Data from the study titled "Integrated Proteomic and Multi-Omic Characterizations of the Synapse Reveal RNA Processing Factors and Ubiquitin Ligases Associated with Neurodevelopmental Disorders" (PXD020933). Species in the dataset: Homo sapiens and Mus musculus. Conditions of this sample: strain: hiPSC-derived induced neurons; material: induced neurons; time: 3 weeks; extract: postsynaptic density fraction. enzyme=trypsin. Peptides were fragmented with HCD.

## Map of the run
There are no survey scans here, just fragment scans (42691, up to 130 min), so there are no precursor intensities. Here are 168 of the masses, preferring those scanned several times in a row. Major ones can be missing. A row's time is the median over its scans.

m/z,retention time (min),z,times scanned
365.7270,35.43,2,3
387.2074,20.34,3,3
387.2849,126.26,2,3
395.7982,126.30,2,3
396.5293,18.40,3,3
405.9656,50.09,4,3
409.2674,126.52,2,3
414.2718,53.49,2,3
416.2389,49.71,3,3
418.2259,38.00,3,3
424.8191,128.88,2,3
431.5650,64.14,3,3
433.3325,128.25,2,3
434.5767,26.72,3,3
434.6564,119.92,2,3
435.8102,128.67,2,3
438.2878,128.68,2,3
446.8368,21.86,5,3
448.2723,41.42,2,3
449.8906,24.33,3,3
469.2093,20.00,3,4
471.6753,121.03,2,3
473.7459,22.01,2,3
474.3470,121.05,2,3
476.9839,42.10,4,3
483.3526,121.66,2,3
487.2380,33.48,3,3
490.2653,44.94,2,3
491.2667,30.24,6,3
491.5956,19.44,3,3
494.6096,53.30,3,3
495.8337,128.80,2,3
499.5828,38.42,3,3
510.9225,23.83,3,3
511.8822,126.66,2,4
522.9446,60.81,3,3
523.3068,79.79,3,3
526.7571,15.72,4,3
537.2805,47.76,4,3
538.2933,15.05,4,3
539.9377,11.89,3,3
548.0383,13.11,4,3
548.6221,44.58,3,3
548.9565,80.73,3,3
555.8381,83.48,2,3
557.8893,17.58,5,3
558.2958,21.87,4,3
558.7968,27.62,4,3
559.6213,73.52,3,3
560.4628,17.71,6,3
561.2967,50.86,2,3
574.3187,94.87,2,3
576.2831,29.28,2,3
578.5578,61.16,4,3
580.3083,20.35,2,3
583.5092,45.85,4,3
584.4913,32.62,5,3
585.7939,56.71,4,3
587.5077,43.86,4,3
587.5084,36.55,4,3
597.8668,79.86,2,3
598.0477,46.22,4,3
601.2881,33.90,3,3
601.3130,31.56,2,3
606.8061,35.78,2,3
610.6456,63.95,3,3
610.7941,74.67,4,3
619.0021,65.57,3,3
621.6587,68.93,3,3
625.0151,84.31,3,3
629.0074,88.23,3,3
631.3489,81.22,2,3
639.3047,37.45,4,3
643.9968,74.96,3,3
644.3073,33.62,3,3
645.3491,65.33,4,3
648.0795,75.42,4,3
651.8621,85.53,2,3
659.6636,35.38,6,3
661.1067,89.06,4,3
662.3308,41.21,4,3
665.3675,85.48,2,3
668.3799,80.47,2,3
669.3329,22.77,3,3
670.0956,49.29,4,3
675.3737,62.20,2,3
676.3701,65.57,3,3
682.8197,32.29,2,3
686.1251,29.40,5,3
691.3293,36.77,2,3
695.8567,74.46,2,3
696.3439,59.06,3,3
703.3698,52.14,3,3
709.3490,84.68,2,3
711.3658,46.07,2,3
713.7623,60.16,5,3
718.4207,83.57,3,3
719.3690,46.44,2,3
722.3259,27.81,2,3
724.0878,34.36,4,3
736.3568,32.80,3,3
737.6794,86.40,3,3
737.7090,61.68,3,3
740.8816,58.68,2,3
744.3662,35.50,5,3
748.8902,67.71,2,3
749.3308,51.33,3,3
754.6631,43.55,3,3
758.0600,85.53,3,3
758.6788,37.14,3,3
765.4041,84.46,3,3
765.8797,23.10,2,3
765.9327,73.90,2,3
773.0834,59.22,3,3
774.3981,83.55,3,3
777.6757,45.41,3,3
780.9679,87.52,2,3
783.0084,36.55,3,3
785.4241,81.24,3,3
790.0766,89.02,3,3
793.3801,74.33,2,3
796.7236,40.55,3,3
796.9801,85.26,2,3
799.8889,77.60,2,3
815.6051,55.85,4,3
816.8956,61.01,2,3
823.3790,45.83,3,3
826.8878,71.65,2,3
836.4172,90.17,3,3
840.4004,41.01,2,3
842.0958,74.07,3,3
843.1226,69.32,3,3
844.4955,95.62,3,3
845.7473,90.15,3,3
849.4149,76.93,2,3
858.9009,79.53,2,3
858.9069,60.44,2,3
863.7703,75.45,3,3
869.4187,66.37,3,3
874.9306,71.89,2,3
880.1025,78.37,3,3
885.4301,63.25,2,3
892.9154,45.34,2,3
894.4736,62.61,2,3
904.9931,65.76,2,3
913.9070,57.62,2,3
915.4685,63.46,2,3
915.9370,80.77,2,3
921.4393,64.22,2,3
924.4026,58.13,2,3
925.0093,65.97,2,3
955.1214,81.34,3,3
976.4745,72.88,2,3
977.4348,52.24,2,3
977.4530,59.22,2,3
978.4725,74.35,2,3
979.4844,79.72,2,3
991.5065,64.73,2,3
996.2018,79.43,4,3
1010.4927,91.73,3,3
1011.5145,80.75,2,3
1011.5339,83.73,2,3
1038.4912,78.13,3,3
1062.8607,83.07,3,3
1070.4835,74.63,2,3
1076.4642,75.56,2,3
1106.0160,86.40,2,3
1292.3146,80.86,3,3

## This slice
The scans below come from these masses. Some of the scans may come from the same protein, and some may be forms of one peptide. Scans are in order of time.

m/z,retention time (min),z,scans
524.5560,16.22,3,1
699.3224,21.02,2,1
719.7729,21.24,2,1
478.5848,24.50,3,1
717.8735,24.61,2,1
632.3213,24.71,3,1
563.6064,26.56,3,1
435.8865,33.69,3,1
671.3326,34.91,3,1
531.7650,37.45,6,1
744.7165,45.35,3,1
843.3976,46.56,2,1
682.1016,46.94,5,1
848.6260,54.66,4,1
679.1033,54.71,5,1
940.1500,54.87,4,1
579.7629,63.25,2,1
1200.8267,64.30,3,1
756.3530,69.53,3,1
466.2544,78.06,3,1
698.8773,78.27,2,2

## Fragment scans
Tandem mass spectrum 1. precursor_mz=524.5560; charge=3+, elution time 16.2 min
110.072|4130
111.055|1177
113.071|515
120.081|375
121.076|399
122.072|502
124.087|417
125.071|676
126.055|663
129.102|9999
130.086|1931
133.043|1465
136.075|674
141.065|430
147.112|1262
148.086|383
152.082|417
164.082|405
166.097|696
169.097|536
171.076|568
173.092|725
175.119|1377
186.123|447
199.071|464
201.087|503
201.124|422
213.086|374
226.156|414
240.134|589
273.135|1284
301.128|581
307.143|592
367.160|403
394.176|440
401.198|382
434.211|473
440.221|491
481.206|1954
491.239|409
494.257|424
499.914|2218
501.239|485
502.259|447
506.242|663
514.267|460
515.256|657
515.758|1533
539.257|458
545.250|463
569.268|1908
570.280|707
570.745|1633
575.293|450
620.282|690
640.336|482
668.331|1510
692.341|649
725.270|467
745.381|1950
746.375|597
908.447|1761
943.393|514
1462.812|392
Match: ESDVRVC[+57.0215]DESSC[+57.0215]K as its M+1 isotope, probability 0.99
Peak assignments: [(129.102, "y(1)-H2O"), (130.086, "y(1)-NH3"), (133.043, "Imm-C(cam)"), (147.112, "y(1)"), (199.071, "b(2)-H2O"), (307.143, "y(2)"), (394.176, "y(3)"), (481.206, "y(4)"), (569.268, "b(5)-H2O"), (570.745, "y(9)++"), (620.282, "y(10)++"), (668.331, "b(6)-H2O"), (725.270, "y(6)"), (943.393, "b(8)-H2O")]

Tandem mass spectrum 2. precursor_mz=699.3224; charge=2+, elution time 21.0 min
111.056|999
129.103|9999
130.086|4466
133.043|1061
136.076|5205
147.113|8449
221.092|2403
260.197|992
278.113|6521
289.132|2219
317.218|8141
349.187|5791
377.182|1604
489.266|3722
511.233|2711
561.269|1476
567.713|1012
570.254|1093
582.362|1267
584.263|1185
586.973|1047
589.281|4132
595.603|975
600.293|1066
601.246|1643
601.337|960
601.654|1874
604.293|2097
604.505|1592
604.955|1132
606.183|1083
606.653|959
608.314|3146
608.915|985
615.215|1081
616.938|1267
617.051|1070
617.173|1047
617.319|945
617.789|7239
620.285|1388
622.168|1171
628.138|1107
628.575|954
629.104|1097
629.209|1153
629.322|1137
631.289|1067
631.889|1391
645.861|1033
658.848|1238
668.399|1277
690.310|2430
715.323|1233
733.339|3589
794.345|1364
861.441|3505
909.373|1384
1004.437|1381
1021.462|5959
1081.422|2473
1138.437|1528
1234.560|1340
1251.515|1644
Match: YGGVC[+57.0215]KEDGDGLK, probability 0.99
Peak assignments: [(129.103, "y(1)-H2O"), (130.086, "y(1)-NH3"), (133.043, "Imm-C(cam)"), (136.076, "Imm-Y"), (147.113, "y(1)"), (221.092, "b(2)"), (260.197, "y(2)"), (278.113, "b(3)"), (289.132, "internal-C[+57.0215]K"), (317.218, "y(3)"), (349.187, "a(4)"), (377.182, "b(4)"), (489.266, "y(5)"), (511.233, "y(9)++"), (589.281, "y(11)++"), (604.293, "y(6)"), (617.789, "y(12)++"), (690.310, "precursor-H2O++"), (715.323, "y(7)-H2O"), (733.339, "y(7)"), (794.345, "b(7)"), (909.373, "b(8)"), (1004.437, "y(9)-NH3"), (1021.462, "y(9)"), (1081.422, "b(10)"), (1138.437, "b(11)"), (1234.560, "y(12)")]

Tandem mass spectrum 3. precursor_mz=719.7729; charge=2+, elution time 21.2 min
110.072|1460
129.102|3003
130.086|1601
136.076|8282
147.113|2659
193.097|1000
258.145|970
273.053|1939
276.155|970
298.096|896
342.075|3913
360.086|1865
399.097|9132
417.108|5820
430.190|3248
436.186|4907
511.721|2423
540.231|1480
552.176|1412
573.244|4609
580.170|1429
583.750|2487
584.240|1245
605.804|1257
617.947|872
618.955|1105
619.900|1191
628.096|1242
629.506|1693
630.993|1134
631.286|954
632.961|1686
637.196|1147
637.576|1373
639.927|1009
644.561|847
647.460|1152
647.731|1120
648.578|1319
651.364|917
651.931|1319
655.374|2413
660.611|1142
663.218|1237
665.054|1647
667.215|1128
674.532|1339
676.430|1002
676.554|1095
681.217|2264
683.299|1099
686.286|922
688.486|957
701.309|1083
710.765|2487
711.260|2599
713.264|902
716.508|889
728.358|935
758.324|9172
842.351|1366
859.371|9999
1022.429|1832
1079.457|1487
Match: C[+39.9949]ESGYTGQHC[+57.0215]EK, probability 0.75; or other, probability 0.25
Peak assignments: [(110.072, "Imm-H"), (129.102, "y(1)-H2O"), (130.086, "y(1)-NH3"), (136.076, "Imm-Y"), (147.113, "y(1)"), (258.145, "y(2)-H2O"), (273.053, "b(2)"), (276.155, "y(2)"), (298.096, "internal-HC[+57.0215]"), (342.075, "b(3)-H2O"), (360.086, "b(3)"), (399.097, "b(4)-H2O"), (417.108, "b(4)"), (430.190, "y(7)++"), (436.186, "y(3)"), (511.721, "y(8)++"), (540.231, "y(9)++"), (552.176, "a(5)"), (573.244, "y(4)"), (580.170, "b(5)"), (583.750, "y(10)++"), (681.217, "b(6)"), (683.299, "y(5)-H2O"), (701.309, "y(5)"), (710.765, "precursor-H2O++"), (711.260, "precursor-NH3++"), (758.324, "y(6)"), (842.351, "y(7)-NH3"), (859.371, "y(7)"), (1022.429, "y(8)"), (1079.457, "y(9)")]

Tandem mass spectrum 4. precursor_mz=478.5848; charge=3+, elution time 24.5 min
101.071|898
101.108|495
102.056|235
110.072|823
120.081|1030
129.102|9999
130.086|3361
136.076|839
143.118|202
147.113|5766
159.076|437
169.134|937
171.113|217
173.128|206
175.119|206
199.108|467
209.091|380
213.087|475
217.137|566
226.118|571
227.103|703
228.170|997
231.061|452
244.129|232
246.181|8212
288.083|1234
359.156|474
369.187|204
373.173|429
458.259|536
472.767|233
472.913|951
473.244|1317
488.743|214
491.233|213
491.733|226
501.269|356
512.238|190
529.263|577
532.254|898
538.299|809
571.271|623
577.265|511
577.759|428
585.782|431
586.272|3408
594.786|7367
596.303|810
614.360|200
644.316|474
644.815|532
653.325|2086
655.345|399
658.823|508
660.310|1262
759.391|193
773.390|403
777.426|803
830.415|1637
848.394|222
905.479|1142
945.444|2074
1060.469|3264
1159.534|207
Match: KDDGLQYRPDVK, probability 0.99
Peak assignments: [(101.071, "Imm-Q"), (101.108, "a(1)"), (129.102, "y(1)-H2O"), (130.086, "y(1)-NH3"), (136.076, "Imm-Y"), (143.118, "internal-GL-CO"), (147.113, "y(1)"), (171.113, "internal-GL"), (213.087, "internal-PD"), (226.118, "b(2)-H2O"), (227.103, "b(2)-NH3"), (228.170, "y(2)-H2O"), (231.061, "internal-DD"), (244.129, "b(2)"), (246.181, "y(2)"), (288.083, "internal-DDG"), (359.156, "b(3)"), (369.187, "internal-RPD"), (458.259, "y(4)"), (472.913, "precursor-NH3+++"), (473.244, "precursor-NH3+++ iso1"), (488.743, "b(8)++"), (501.269, "y(8)-NH3++"), (512.238, "b(5)-NH3"), (529.263, "b(5)"), (532.254, "internal-YRPD"), (538.299, "y(9)++"), (585.782, "b(10)-H2O++"), (586.272, "b(10)-NH3++"), (594.786, "b(10)++"), (614.360, "y(5)"), (644.316, "b(11)++"), (644.815, "y(11)-NH3++"), (653.325, "y(11)++"), (777.426, "y(6)"), (905.479, "y(7)")]

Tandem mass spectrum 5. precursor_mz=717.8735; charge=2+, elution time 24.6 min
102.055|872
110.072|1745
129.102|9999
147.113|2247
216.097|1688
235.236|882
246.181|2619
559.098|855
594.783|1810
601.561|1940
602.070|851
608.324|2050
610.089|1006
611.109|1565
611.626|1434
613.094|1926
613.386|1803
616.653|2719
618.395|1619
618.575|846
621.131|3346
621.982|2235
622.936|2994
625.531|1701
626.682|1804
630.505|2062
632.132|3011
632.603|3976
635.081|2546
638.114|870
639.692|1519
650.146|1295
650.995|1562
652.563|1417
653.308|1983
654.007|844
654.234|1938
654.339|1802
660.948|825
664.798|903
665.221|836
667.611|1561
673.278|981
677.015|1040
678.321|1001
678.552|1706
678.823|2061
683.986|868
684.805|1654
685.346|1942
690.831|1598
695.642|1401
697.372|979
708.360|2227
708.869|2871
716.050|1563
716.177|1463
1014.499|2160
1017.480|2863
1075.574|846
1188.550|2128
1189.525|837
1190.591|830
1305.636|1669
Match: KDDGLQYRPDVK as its M+1 isotope, probability 0.65; or other, probability 0.35
Peak assignments: [(129.102, "y(1)-H2O"), (147.113, "y(1)"), (246.181, "y(2)"), (594.783, "b(10)++"), (708.360, "precursor-H2O++"), (708.869, "precursor-NH3++"), (1075.574, "y(9)"), (1188.550, "b(10)"), (1190.591, "y(10)"), (1305.636, "y(11)")]

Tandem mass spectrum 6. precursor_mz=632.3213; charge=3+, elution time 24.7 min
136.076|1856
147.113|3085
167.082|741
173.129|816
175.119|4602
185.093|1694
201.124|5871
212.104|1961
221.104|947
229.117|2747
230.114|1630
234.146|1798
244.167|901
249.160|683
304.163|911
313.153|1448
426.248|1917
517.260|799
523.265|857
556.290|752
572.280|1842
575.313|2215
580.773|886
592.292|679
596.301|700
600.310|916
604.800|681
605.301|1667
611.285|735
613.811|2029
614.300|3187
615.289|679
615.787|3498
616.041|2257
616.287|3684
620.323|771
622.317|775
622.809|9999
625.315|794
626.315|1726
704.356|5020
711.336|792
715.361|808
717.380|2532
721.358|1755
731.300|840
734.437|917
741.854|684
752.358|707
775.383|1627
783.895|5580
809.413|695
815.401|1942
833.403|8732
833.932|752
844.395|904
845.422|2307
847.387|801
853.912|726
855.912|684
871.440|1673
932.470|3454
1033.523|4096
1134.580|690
Match: DLVHRLPGGNNSNNTASK as its M+1 isotope, probability 0.80; or other, probability 0.20
Peak assignments: [(147.113, "y(1)"), (201.124, "a(2)"), (212.104, "internal-PGG"), (229.117, "b(2)"), (234.146, "y(2)"), (580.773, "y(12)++"), (622.317, "b(12)-NH3++"), (626.315, "precursor-NH3+++"), (715.361, "y(14)++"), (721.358, "y(7)"), (734.437, "b(6)"), (775.383, "y(15)-NH3++"), (783.895, "y(15)++")]

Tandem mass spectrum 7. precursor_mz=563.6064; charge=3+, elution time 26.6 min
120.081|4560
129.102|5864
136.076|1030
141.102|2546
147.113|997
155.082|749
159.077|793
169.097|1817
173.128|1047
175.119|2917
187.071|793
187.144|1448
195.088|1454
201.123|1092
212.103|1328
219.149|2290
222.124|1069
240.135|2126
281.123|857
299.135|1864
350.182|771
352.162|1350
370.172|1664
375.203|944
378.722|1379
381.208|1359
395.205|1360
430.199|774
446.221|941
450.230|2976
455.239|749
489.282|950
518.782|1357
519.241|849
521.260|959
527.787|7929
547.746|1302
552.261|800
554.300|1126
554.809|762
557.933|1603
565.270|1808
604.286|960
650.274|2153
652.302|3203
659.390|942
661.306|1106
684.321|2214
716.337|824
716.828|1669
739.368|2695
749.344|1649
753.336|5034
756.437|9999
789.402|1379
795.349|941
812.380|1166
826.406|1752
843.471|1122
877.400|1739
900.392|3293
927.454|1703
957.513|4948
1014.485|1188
Match: [-17.0265]-QKQNLGHFTSDTSSR, probability 0.99
Peak assignments: [(120.081, "Imm-F"), (175.119, "y(1)"), (222.124, "b(2)-H2O"), (240.135, "b(2)"), (350.182, "b(3)-H2O"), (395.205, "b(7)++"), (450.230, "y(4)"), (455.239, "internal-LGHF"), (519.241, "y(9)++"), (547.746, "y(10)++"), (557.933, "precursor-NH3+++"), (604.286, "y(11)++"), (661.306, "y(12)++"), (716.337, "y(13)-H2O++"), (716.828, "y(13)-NH3++"), (749.344, "b(14)-NH3++"), (753.336, "y(7)"), (789.402, "b(7)")]

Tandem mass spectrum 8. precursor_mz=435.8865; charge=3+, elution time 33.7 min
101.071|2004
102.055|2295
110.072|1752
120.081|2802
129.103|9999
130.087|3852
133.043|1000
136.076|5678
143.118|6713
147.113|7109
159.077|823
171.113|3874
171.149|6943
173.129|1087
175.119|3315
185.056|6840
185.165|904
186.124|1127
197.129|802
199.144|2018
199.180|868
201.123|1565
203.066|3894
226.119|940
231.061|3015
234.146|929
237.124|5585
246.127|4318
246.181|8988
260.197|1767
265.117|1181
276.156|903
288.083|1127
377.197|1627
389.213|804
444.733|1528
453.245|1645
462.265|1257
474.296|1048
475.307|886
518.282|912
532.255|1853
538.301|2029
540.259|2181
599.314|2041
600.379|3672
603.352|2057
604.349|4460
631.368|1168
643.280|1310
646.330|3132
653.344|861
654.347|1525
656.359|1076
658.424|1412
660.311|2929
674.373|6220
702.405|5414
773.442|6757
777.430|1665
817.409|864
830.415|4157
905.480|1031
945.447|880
Relative to scan 4, this peptide measures about 128.09 Da lighter. Shared peaks include scan 4's y(1), y(2), y(6), y(7) and y(9)++. Shifted by that mass: that scan's b(3) to 231.061 (b(2) here).
Match: DDGLQYRPDVK, probability 0.99
Peak assignments: [(101.071, "Imm-Q"), (129.103, "y(1)-H2O"), (130.087, "y(1)-NH3"), (136.076, "Imm-Y"), (147.113, "y(1)"), (203.066, "a(2)"), (231.061, "b(2)"), (246.181, "y(2)"), (288.083, "b(3)"), (389.213, "y(6)++"), (444.733, "y(7)-NH3++"), (453.245, "y(7)++"), (532.255, "internal-YRPD"), (538.301, "y(9)++"), (777.430, "y(6)"), (905.480, "y(7)"), (945.447, "b(8)")]

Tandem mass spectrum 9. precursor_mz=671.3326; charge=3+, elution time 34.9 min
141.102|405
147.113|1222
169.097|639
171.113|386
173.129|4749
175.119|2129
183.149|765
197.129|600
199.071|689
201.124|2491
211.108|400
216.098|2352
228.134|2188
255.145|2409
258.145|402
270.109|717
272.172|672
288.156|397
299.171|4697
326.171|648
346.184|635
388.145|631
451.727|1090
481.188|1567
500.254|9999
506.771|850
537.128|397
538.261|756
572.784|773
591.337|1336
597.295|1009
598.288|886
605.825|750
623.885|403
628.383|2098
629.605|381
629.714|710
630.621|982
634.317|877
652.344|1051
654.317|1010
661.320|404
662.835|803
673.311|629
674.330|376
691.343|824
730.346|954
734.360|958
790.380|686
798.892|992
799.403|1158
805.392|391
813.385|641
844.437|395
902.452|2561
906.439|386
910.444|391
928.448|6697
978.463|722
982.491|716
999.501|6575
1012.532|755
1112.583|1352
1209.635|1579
Match: SLSQSQGDPLPPAHTGTYR, probability 0.99
Peak assignments: [(141.102, "internal-PA-CO"), (169.097, "internal-PA"), (173.129, "a(2)"), (175.119, "y(1)"), (201.124, "b(2)"), (216.098, "internal-SQ"), (270.109, "internal-GDP"), (288.156, "b(3)"), (326.171, "internal-DPL"), (388.145, "internal-SQGD"), (451.727, "y(8)++"), (500.254, "y(9)++"), (597.295, "y(5)"), (654.317, "y(12)-NH3++"), (662.835, "y(12)++"), (691.343, "y(13)++"), (734.360, "y(6)"), (790.380, "y(15)-NH3++"), (798.892, "y(15)++"), (805.392, "y(7)"), (902.452, "y(8)"), (906.439, "y(17)++"), (910.444, "b(18)-H2O++"), (999.501, "y(9)"), (1112.583, "y(10)"), (1209.635, "y(11)")]

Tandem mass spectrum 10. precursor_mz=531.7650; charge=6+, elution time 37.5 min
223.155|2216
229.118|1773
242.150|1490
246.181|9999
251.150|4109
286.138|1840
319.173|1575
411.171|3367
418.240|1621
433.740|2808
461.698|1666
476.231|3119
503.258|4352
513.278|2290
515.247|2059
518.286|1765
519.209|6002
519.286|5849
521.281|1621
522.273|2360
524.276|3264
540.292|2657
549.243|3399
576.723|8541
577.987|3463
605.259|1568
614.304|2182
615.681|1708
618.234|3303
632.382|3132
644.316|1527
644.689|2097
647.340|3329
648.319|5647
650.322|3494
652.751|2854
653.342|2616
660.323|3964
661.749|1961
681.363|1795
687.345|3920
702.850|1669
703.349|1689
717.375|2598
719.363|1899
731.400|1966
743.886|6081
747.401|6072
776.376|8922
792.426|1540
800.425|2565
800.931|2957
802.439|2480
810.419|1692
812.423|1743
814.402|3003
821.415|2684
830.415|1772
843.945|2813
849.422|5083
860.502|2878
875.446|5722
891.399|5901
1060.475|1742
Match: HLGHC[+57.0215]TDTDDTSLLGKKDDGLQYRPDVK as its M+1 isotope, probability 0.90
Peak assignments: [(223.155, "a(2)"), (246.181, "y(2)"), (251.150, "b(2)"), (286.138, "internal-DGL"), (411.171, "b(7)++"), (461.698, "b(8)++"), (519.209, "b(9)++"), (521.281, "y(13)+++"), (540.292, "y(14)+++"), (576.723, "b(10)++"), (577.987, "y(15)+++"), (605.259, "b(5)"), (615.681, "y(16)+++"), (618.234, "b(11)-H2O++"), (644.316, "y(11)-H2O++"), (644.689, "y(17)+++"), (661.749, "b(12)-H2O++"), (717.375, "y(12)++"), (800.931, "y(14)-H2O++")]

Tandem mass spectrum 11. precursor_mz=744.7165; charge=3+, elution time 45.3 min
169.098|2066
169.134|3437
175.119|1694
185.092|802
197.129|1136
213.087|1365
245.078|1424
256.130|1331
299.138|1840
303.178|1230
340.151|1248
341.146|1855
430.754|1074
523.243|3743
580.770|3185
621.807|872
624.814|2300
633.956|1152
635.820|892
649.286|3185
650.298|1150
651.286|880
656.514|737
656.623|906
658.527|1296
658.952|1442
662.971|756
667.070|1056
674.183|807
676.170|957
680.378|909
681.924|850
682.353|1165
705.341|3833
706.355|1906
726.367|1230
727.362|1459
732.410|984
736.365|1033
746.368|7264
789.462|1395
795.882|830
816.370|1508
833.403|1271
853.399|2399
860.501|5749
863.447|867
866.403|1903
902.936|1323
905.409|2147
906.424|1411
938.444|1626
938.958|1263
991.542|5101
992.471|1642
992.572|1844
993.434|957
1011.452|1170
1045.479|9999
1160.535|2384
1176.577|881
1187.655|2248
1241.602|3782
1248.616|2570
Match: KPPGAAPLGAMPVPDQPSSASEK, probability 0.90
Peak assignments: [(341.146, "internal-PDQ"), (430.754, "b(10)++"), (523.243, "y(10)++"), (705.341, "y(7)"), (789.462, "b(9)"), (816.370, "y(8)-NH3"), (833.403, "y(8)"), (860.501, "b(10)"), (991.542, "b(11)"), (1045.479, "y(10)"), (1187.655, "b(13)"), (1241.602, "y(12)")]

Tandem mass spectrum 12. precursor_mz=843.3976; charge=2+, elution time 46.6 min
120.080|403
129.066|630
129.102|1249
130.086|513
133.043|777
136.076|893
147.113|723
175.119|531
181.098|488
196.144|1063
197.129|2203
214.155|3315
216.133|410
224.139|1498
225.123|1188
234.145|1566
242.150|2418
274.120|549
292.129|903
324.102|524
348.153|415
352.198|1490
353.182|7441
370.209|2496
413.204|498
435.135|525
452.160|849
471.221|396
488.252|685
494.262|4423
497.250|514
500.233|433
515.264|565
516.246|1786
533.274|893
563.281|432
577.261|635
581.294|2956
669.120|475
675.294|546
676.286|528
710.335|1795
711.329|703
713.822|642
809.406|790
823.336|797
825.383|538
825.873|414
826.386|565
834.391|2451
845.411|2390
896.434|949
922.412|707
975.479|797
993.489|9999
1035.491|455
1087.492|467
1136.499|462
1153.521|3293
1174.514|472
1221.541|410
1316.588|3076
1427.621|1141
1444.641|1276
Match: QLQYC[+57.0215]PSVESPYSK, probability 0.99
Peak assignments: [(129.102, "y(1)-H2O"), (130.086, "y(1)-NH3"), (133.043, "Imm-C(cam)"), (136.076, "Imm-Y"), (147.113, "y(1)"), (214.155, "a(2)"), (216.133, "y(2)-H2O"), (224.139, "b(2)-H2O"), (225.123, "b(2)-NH3"), (234.145, "y(2)"), (242.150, "b(2)"), (292.129, "internal-QY"), (324.102, "internal-YC[+57.0215]"), (352.198, "b(3)-H2O"), (353.182, "b(3)-NH3"), (370.209, "b(3)"), (413.204, "internal-PSVE"), (452.160, "internal-QYC[+57.0215]"), (494.262, "y(4)"), (497.250, "y(9)++"), (500.233, "internal-PSVES"), (515.264, "b(4)-H2O"), (516.246, "b(4)-NH3"), (533.274, "b(4)"), (563.281, "y(5)-H2O"), (577.261, "y(10)++"), (581.294, "y(5)"), (675.294, "b(5)-H2O"), (710.335, "y(6)"), (713.822, "y(12)-H2O++"), (809.406, "y(7)"), (834.391, "precursor-H2O++"), (896.434, "y(8)"), (975.479, "y(9)-H2O"), (993.489, "y(9)"), (1087.492, "b(9)-H2O"), (1136.499, "y(10)-NH3"), (1153.521, "y(10)"), (1174.514, "b(10)-H2O"), (1316.588, "y(11)"), (1427.621, "y(12)-NH3"), (1444.641, "y(12)")]

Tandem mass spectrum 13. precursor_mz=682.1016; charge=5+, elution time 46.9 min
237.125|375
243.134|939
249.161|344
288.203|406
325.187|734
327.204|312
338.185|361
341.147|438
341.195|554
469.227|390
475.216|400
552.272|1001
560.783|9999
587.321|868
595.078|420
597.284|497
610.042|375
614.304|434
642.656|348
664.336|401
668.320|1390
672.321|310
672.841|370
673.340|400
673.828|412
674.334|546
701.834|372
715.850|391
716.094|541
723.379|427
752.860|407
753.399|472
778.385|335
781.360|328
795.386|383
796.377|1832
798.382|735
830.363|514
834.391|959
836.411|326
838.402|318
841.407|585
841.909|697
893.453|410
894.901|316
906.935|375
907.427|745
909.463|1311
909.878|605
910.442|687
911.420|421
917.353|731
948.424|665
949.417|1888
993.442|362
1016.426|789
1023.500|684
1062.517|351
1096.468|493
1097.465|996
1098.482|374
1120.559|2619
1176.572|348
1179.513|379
Match: DASDQREDVYIGNHM[+15.9949]PC[+57.0215]PENLN[+0.9840]GYC[+57.0215]IHGK, probability 0.85; or other, probability 0.15
Peak assignments: [(341.195, "y(3)"), (475.216, "y(8)++"), (597.284, "y(5)-NH3"), (614.304, "y(5)"), (701.834, "y(12)++"), (830.363, "y(14)++"), (834.391, "y(7)"), (917.353, "b(8)"), (949.417, "y(8)"), (1016.426, "b(9)"), (1062.517, "y(9)"), (1179.513, "b(10)")]

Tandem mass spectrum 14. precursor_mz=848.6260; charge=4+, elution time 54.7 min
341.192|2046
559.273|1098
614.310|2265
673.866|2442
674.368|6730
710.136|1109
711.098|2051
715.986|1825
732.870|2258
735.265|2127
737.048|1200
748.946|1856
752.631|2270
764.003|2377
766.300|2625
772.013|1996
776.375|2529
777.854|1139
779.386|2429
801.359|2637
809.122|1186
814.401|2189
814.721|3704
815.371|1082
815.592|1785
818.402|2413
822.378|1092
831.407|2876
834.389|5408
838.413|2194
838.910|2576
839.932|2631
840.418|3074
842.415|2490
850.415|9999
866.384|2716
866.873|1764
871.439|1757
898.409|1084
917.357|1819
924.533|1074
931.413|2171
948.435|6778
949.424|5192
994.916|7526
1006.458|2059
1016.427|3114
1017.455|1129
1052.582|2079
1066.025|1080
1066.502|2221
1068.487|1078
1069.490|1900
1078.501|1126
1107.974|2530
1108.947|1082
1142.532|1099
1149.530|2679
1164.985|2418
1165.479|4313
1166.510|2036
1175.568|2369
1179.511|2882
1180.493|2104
Match: DASDQREDVYIGNHMPC[+57.0215]PENLNGYC[+57.0215]IHGK as its M+2 isotope, probability 0.80; or DASDQREDVYIGNHMPC[+57.0215]PENLN[+0.9840]GYC[+57.0215]IHGK as its M+1 isotope, probability 0.05; or other, probability 0.15
Either deamidation, or the instrument picked a heavier isotope.
Peak assignments (best match): [(341.192, "y(3)"), (614.310, "y(5)"), (834.389, "y(7)"), (866.384, "b(15)++"), (917.357, "b(8)"), (931.413, "y(8)-NH3"), (948.435, "y(8)"), (994.916, "b(17)++"), (1016.427, "b(9)"), (1068.487, "y(27)+++"), (1107.974, "b(19)++"), (1164.985, "b(20)++"), (1165.479, "b(20)++ iso1"), (1175.568, "y(10)"), (1179.511, "b(10)")]

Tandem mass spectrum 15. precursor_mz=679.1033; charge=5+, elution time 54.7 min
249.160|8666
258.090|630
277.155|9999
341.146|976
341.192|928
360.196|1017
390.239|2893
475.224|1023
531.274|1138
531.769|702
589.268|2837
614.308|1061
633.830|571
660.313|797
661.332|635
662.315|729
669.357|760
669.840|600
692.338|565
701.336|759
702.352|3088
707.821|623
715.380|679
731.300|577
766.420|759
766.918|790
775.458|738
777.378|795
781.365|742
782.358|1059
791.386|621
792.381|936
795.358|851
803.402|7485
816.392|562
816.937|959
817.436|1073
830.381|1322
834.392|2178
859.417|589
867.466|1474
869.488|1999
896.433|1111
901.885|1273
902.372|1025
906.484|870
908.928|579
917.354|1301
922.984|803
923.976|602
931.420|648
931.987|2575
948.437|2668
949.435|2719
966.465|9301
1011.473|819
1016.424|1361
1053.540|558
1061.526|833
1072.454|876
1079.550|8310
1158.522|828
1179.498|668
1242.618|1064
Match: DASDQREDVYIGNHMPC[+57.0215]PENLNGYC[+57.0215]IHGK as its M+2 isotope, probability 0.80; or other, probability 0.20
Peak assignments: [(341.192, "y(3)"), (614.308, "y(5)"), (692.338, "y(12)-H2O++"), (701.336, "y(12)++"), (777.378, "y(6)"), (834.392, "y(7)"), (917.354, "b(8)"), (931.420, "y(8)-NH3"), (948.437, "y(8)"), (949.435, "y(8) iso1"), (1016.424, "b(9)"), (1061.526, "y(9)"), (1158.522, "y(10)-NH3"), (1179.498, "b(10)")]

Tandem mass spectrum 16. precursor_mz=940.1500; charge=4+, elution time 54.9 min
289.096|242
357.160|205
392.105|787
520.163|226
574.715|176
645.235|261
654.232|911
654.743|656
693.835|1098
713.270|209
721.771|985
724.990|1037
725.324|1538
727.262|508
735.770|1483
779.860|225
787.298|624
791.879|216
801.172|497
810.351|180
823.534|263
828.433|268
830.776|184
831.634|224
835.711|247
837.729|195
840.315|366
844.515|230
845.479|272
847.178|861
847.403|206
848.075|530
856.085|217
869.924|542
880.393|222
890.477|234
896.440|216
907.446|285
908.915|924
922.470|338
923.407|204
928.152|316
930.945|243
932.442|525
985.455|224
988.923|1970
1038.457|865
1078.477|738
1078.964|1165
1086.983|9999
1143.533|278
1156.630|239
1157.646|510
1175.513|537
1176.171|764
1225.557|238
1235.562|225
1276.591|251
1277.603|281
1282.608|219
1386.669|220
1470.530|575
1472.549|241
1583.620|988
Match: C[+57.0215]AC[+57.0215]QFQC[+57.0215]HTNYIPVC[+57.0215]GSNGDTYQNEC[+57.0215]FLRR as its M+2 isotope, probability 0.90
Peak assignments: [(289.096, "internal-C[+57.0215]Q"), (357.160, "internal-PVC[+57.0215]"), (392.105, "b(3)"), (520.163, "b(4)"), (645.235, "b(10)-H2O++"), (654.232, "b(10)++"), (693.835, "y(10)++"), (724.990, "y(18)+++"), (725.324, "y(18)+++ iso1"), (727.262, "b(11)-NH3++"), (735.770, "b(11)++"), (779.860, "y(12)++"), (880.393, "y(14)++"), (908.915, "y(15)++"), (988.923, "y(16)++"), (1038.457, "y(17)++"), (1078.477, "y(18)-NH3++"), (1086.983, "y(18)++"), (1143.533, "y(19)++"), (1175.513, "y(28)+++"), (1386.669, "y(10)"), (1470.530, "b(11)"), (1583.620, "b(12)")]

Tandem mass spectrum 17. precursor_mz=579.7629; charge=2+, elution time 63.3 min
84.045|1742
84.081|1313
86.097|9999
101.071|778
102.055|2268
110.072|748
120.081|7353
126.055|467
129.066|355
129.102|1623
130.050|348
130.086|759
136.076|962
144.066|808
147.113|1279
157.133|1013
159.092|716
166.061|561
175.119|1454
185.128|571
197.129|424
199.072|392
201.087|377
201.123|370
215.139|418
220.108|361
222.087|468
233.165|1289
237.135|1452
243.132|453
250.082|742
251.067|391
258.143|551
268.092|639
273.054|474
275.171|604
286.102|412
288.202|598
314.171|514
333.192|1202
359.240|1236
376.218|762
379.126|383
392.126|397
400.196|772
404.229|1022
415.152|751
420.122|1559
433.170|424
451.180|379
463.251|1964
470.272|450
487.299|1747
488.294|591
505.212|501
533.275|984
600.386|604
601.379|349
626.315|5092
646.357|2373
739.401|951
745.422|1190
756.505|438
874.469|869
Match: C[+39.9949]EFIYSTQK, probability 0.75; or other, probability 0.25
Peak assignments: [(84.045, "Imm-E-H2O"), (84.081, "Imm-K-NH3"), (86.097, "Imm-L/I"), (101.071, "Imm-Q"), (102.055, "Imm-E"), (120.081, "Imm-F"), (129.102, "y(1)-H2O"), (130.086, "y(1)-NH3"), (136.076, "Imm-Y"), (147.113, "y(1)"), (258.143, "y(2)-NH3"), (273.054, "b(2)"), (275.171, "y(2)"), (376.218, "y(3)"), (392.126, "a(3)"), (420.122, "b(3)"), (463.251, "y(4)"), (626.315, "y(5)"), (739.401, "y(6)")]

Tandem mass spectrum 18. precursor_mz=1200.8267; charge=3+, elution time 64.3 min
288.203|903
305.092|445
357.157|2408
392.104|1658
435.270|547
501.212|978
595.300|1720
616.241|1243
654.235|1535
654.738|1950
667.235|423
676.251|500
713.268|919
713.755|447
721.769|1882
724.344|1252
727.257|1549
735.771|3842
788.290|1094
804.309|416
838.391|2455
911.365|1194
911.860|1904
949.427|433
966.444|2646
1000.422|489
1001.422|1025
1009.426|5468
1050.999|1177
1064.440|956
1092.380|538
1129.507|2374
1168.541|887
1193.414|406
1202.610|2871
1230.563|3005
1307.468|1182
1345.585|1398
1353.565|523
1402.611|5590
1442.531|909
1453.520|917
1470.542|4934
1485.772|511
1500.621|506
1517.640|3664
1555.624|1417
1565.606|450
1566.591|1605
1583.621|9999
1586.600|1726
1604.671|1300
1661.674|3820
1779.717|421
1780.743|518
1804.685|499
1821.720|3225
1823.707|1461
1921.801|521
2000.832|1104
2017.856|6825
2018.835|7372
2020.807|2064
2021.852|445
Match: C[+57.0215]AC[+57.0215]QFQC[+57.0215]HTNYIPVC[+57.0215]GSN[+0.9840]GDTYQNEC[+57.0215]FLR, probability 0.99
Peak assignments: [(288.203, "y(2)"), (305.092, "internal-C[+57.0215]GS"), (357.157, "internal-PVC[+57.0215]"), (392.104, "b(3)"), (435.270, "y(3)"), (501.212, "internal-PVC[+57.0215]GS"), (595.300, "y(4)"), (616.241, "internal-PVC[+57.0215]GSN[+0.9840]"), (654.235, "b(10)++"), (654.738, "b(10)++ iso1"), (667.235, "b(5)"), (724.344, "y(5)"), (727.257, "b(11)-NH3++"), (735.771, "b(11)++"), (838.391, "y(6)"), (911.365, "y(15)++"), (911.860, "y(15)++ iso1"), (949.427, "y(7)-NH3"), (966.444, "y(7)"), (1000.422, "y(17)-H2O++"), (1009.426, "y(17)++"), (1092.380, "b(8)"), (1129.507, "y(8)"), (1193.414, "b(9)"), (1230.563, "y(9)"), (1307.468, "b(10)"), (1345.585, "y(10)"), (1402.611, "y(11)"), (1442.531, "a(11)"), (1453.520, "b(11)-NH3"), (1470.542, "b(11)"), (1500.621, "y(12)-NH3"), (1517.640, "y(12)"), (1555.624, "a(12)"), (1565.606, "b(12)-H2O"), (1566.591, "b(12)-NH3"), (1583.621, "b(12)"), (1604.671, "y(13)"), (1661.674, "y(14)"), (1779.717, "b(14)"), (1804.685, "y(15)-NH3"), (1821.720, "y(15)"), (2000.832, "y(17)-NH3"), (2017.856, "y(17)")]

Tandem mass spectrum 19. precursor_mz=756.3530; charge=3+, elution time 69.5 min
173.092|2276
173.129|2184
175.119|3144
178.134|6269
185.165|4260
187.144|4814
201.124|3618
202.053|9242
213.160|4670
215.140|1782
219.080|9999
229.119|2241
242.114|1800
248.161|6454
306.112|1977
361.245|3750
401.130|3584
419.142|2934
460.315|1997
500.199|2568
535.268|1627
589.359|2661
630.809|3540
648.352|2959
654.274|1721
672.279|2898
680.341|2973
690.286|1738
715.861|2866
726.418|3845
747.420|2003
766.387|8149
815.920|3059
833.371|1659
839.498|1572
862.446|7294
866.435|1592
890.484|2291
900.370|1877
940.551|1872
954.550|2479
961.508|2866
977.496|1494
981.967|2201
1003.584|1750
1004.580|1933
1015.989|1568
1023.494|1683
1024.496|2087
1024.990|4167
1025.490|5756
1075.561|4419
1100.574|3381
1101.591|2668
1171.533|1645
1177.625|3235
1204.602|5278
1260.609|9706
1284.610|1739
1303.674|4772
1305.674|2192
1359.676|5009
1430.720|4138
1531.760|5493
Match: AM[+15.9949]SDDTVTAVC[+57.0215]C[+57.0215]TLHEVITK, probability 0.99
Peak assignments: [(173.092, "internal-TA"), (173.129, "internal-TV-CO"), (185.165, "internal-VI-CO"), (187.144, "internal-TL-CO"), (201.124, "internal-TV"), (213.160, "internal-VI"), (215.140, "internal-TL"), (219.080, "b(2)"), (229.119, "internal-EV"), (242.114, "b(3)-CH4SO"), (248.161, "y(2)"), (306.112, "b(3)"), (361.245, "y(3)"), (419.142, "internal-SDDT"), (460.315, "y(4)"), (589.359, "y(5)"), (630.809, "y(10)++"), (680.341, "y(11)++"), (715.861, "y(12)++"), (726.418, "y(6)"), (766.387, "y(13)++"), (815.920, "y(14)++"), (839.498, "y(7)"), (866.435, "y(15)++"), (940.551, "y(8)"), (1015.989, "y(18)-H2O++"), (1024.990, "y(18)++"), (1025.490, "y(18)++ iso1"), (1100.574, "y(9)"), (1260.609, "y(10)"), (1359.676, "y(11)"), (1430.720, "y(12)"), (1531.760, "y(13)")]

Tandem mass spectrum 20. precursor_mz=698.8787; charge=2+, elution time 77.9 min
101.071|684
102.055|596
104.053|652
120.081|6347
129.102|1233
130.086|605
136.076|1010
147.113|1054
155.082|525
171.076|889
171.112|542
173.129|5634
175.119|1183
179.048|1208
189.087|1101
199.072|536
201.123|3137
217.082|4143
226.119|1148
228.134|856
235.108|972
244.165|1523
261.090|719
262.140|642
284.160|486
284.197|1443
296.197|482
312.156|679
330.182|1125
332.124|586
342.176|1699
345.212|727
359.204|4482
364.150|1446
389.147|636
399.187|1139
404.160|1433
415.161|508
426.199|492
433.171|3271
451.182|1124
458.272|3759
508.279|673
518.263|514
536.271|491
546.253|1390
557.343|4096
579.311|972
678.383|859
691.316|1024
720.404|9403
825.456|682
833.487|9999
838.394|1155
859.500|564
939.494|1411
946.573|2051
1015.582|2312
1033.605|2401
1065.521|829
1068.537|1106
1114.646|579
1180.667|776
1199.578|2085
Match: TDFSILYVVPSR, probability 0.99
Peak assignments: [(120.081, "Imm-F"), (136.076, "Imm-Y"), (173.129, "internal-SI-CO"), (175.119, "y(1)"), (189.087, "a(2)"), (199.072, "b(2)-H2O"), (201.123, "internal-SI"), (217.082, "b(2)"), (235.108, "internal-FS"), (284.160, "internal-VPS"), (296.197, "internal-VVP"), (342.176, "y(3)-NH3"), (359.204, "y(3)"), (364.150, "b(3)"), (433.171, "b(4)-H2O"), (451.182, "b(4)"), (458.272, "y(4)"), (546.253, "b(5)-H2O"), (557.343, "y(5)"), (720.404, "y(6)"), (833.487, "y(7)"), (946.573, "y(8)"), (1033.605, "y(9)"), (1180.667, "y(10)")]

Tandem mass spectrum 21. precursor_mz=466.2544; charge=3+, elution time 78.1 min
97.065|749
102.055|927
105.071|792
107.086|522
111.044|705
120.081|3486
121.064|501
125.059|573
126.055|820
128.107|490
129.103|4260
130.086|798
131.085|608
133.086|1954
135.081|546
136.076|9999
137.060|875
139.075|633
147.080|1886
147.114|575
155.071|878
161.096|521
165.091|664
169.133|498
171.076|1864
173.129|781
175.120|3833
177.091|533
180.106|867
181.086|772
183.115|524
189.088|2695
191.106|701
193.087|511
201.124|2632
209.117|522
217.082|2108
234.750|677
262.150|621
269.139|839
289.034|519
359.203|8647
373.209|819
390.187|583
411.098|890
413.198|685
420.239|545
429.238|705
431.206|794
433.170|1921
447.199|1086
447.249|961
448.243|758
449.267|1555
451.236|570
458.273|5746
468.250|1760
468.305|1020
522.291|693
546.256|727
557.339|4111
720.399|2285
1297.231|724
Same neutral mass as scan 20, at another charge and at about the same time. The peaks in common include that scan's b(2), y(1), y(3), y(4), y(5) and y(6).
Match: TDFSILYVVPSR, probability 0.99
Peak assignments: [(120.081, "Imm-F"), (136.076, "Imm-Y"), (173.129, "internal-SI-CO"), (175.120, "y(1)"), (180.106, "y(3)++"), (183.115, "internal-SI-H2O"), (189.088, "a(2)"), (201.124, "internal-SI"), (217.082, "b(2)"), (262.150, "y(2)"), (359.203, "y(3)"), (433.170, "b(4)-H2O"), (458.273, "y(4)"), (546.256, "b(5)-H2O"), (557.339, "y(5)"), (720.399, "y(6)")]

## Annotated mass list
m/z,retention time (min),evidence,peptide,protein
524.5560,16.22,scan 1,ESDVRVC[+57.0215]DESSC[+57.0215]K as its M+1 isotope,TMEFF1
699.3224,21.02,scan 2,YGGVC[+57.0215]KEDGDGLK,TMEFF1
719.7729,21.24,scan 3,C[+39.9949]ESGYTGQHC[+57.0215]EK (uncertain),"TMEFF1, if the peptide is right"
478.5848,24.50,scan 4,KDDGLQYRPDVK,TMEFF1
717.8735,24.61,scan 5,KDDGLQYRPDVK as its M+1 isotope (uncertain),"TMEFF1, if the peptide is right"
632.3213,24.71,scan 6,DLVHRLPGGNNSNNTASK as its M+1 isotope (uncertain),"CTNND2, if the peptide is right"
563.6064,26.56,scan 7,[-17.0265]-QKQNLGHFTSDTSSR,TMEFF1
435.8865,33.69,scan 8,DDGLQYRPDVK,TMEFF1
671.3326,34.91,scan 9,SLSQSQGDPLPPAHTGTYR,CTNND2
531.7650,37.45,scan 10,HLGHC[+57.0215]TDTDDTSLLGKKDDGLQYRPDVK as its M+1 isotope,TMEFF1
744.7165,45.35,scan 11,KPPGAAPLGAMPVPDQPSSASEK,CTNND2
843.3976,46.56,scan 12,QLQYC[+57.0215]PSVESPYSK,CTNND2
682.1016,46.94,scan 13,DASDQREDVYIGNHM[+15.9949]PC[+57.0215]PENLN[+0.9840]GYC[+57.0215]IHGK,TMEFF1
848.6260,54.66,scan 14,DASDQREDVYIGNHMPC[+57.0215]PENLNGYC[+57.0215]IHGK as its M+2 isotope (uncertain),TMEFF1
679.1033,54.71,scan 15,DASDQREDVYIGNHMPC[+57.0215]PENLNGYC[+57.0215]IHGK as its M+2 isotope (uncertain),"TMEFF1, if the peptide is right"
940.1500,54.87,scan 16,C[+57.0215]AC[+57.0215]QFQC[+57.0215]HTNYIPVC[+57.0215]GSNGDTYQNEC[+57.0215]FLRR as its M+2 isotope,TMEFF1
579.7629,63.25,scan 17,C[+39.9949]EFIYSTQK (uncertain),"TMEFF1, if the peptide is right"
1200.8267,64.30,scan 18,C[+57.0215]AC[+57.0215]QFQC[+57.0215]HTNYIPVC[+57.0215]GSN[+0.9840]GDTYQNEC[+57.0215]FLR,TMEFF1
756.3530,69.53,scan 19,AM[+15.9949]SDDTVTAVC[+57.0215]C[+57.0215]TLHEVITK,CTNND2
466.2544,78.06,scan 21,TDFSILYVVPSR,TMEFF1
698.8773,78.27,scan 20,TDFSILYVVPSR,TMEFF1

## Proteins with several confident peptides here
- Scans 1, 2, 4, 7, 8, 10, 13, 14, 16, 18, 20 and 21: 10 peptides of Tomoregulin-1 (TMEFF1, Q8IYR6). These scans cover residues 71-126, 231-287, 313-324 and 364-378 of its 380 residues. Scans 3, 5, 15 and 17 may belong here too.
- Scans 9, 11, 12 and 19: 4 peptides of Catenin delta-2 (CTNND2, Q9UQB3). These scans cover residues 5-27, 436-454, 505-518 and 954-973 of its 1225 residues. Scan 6 may belong here too.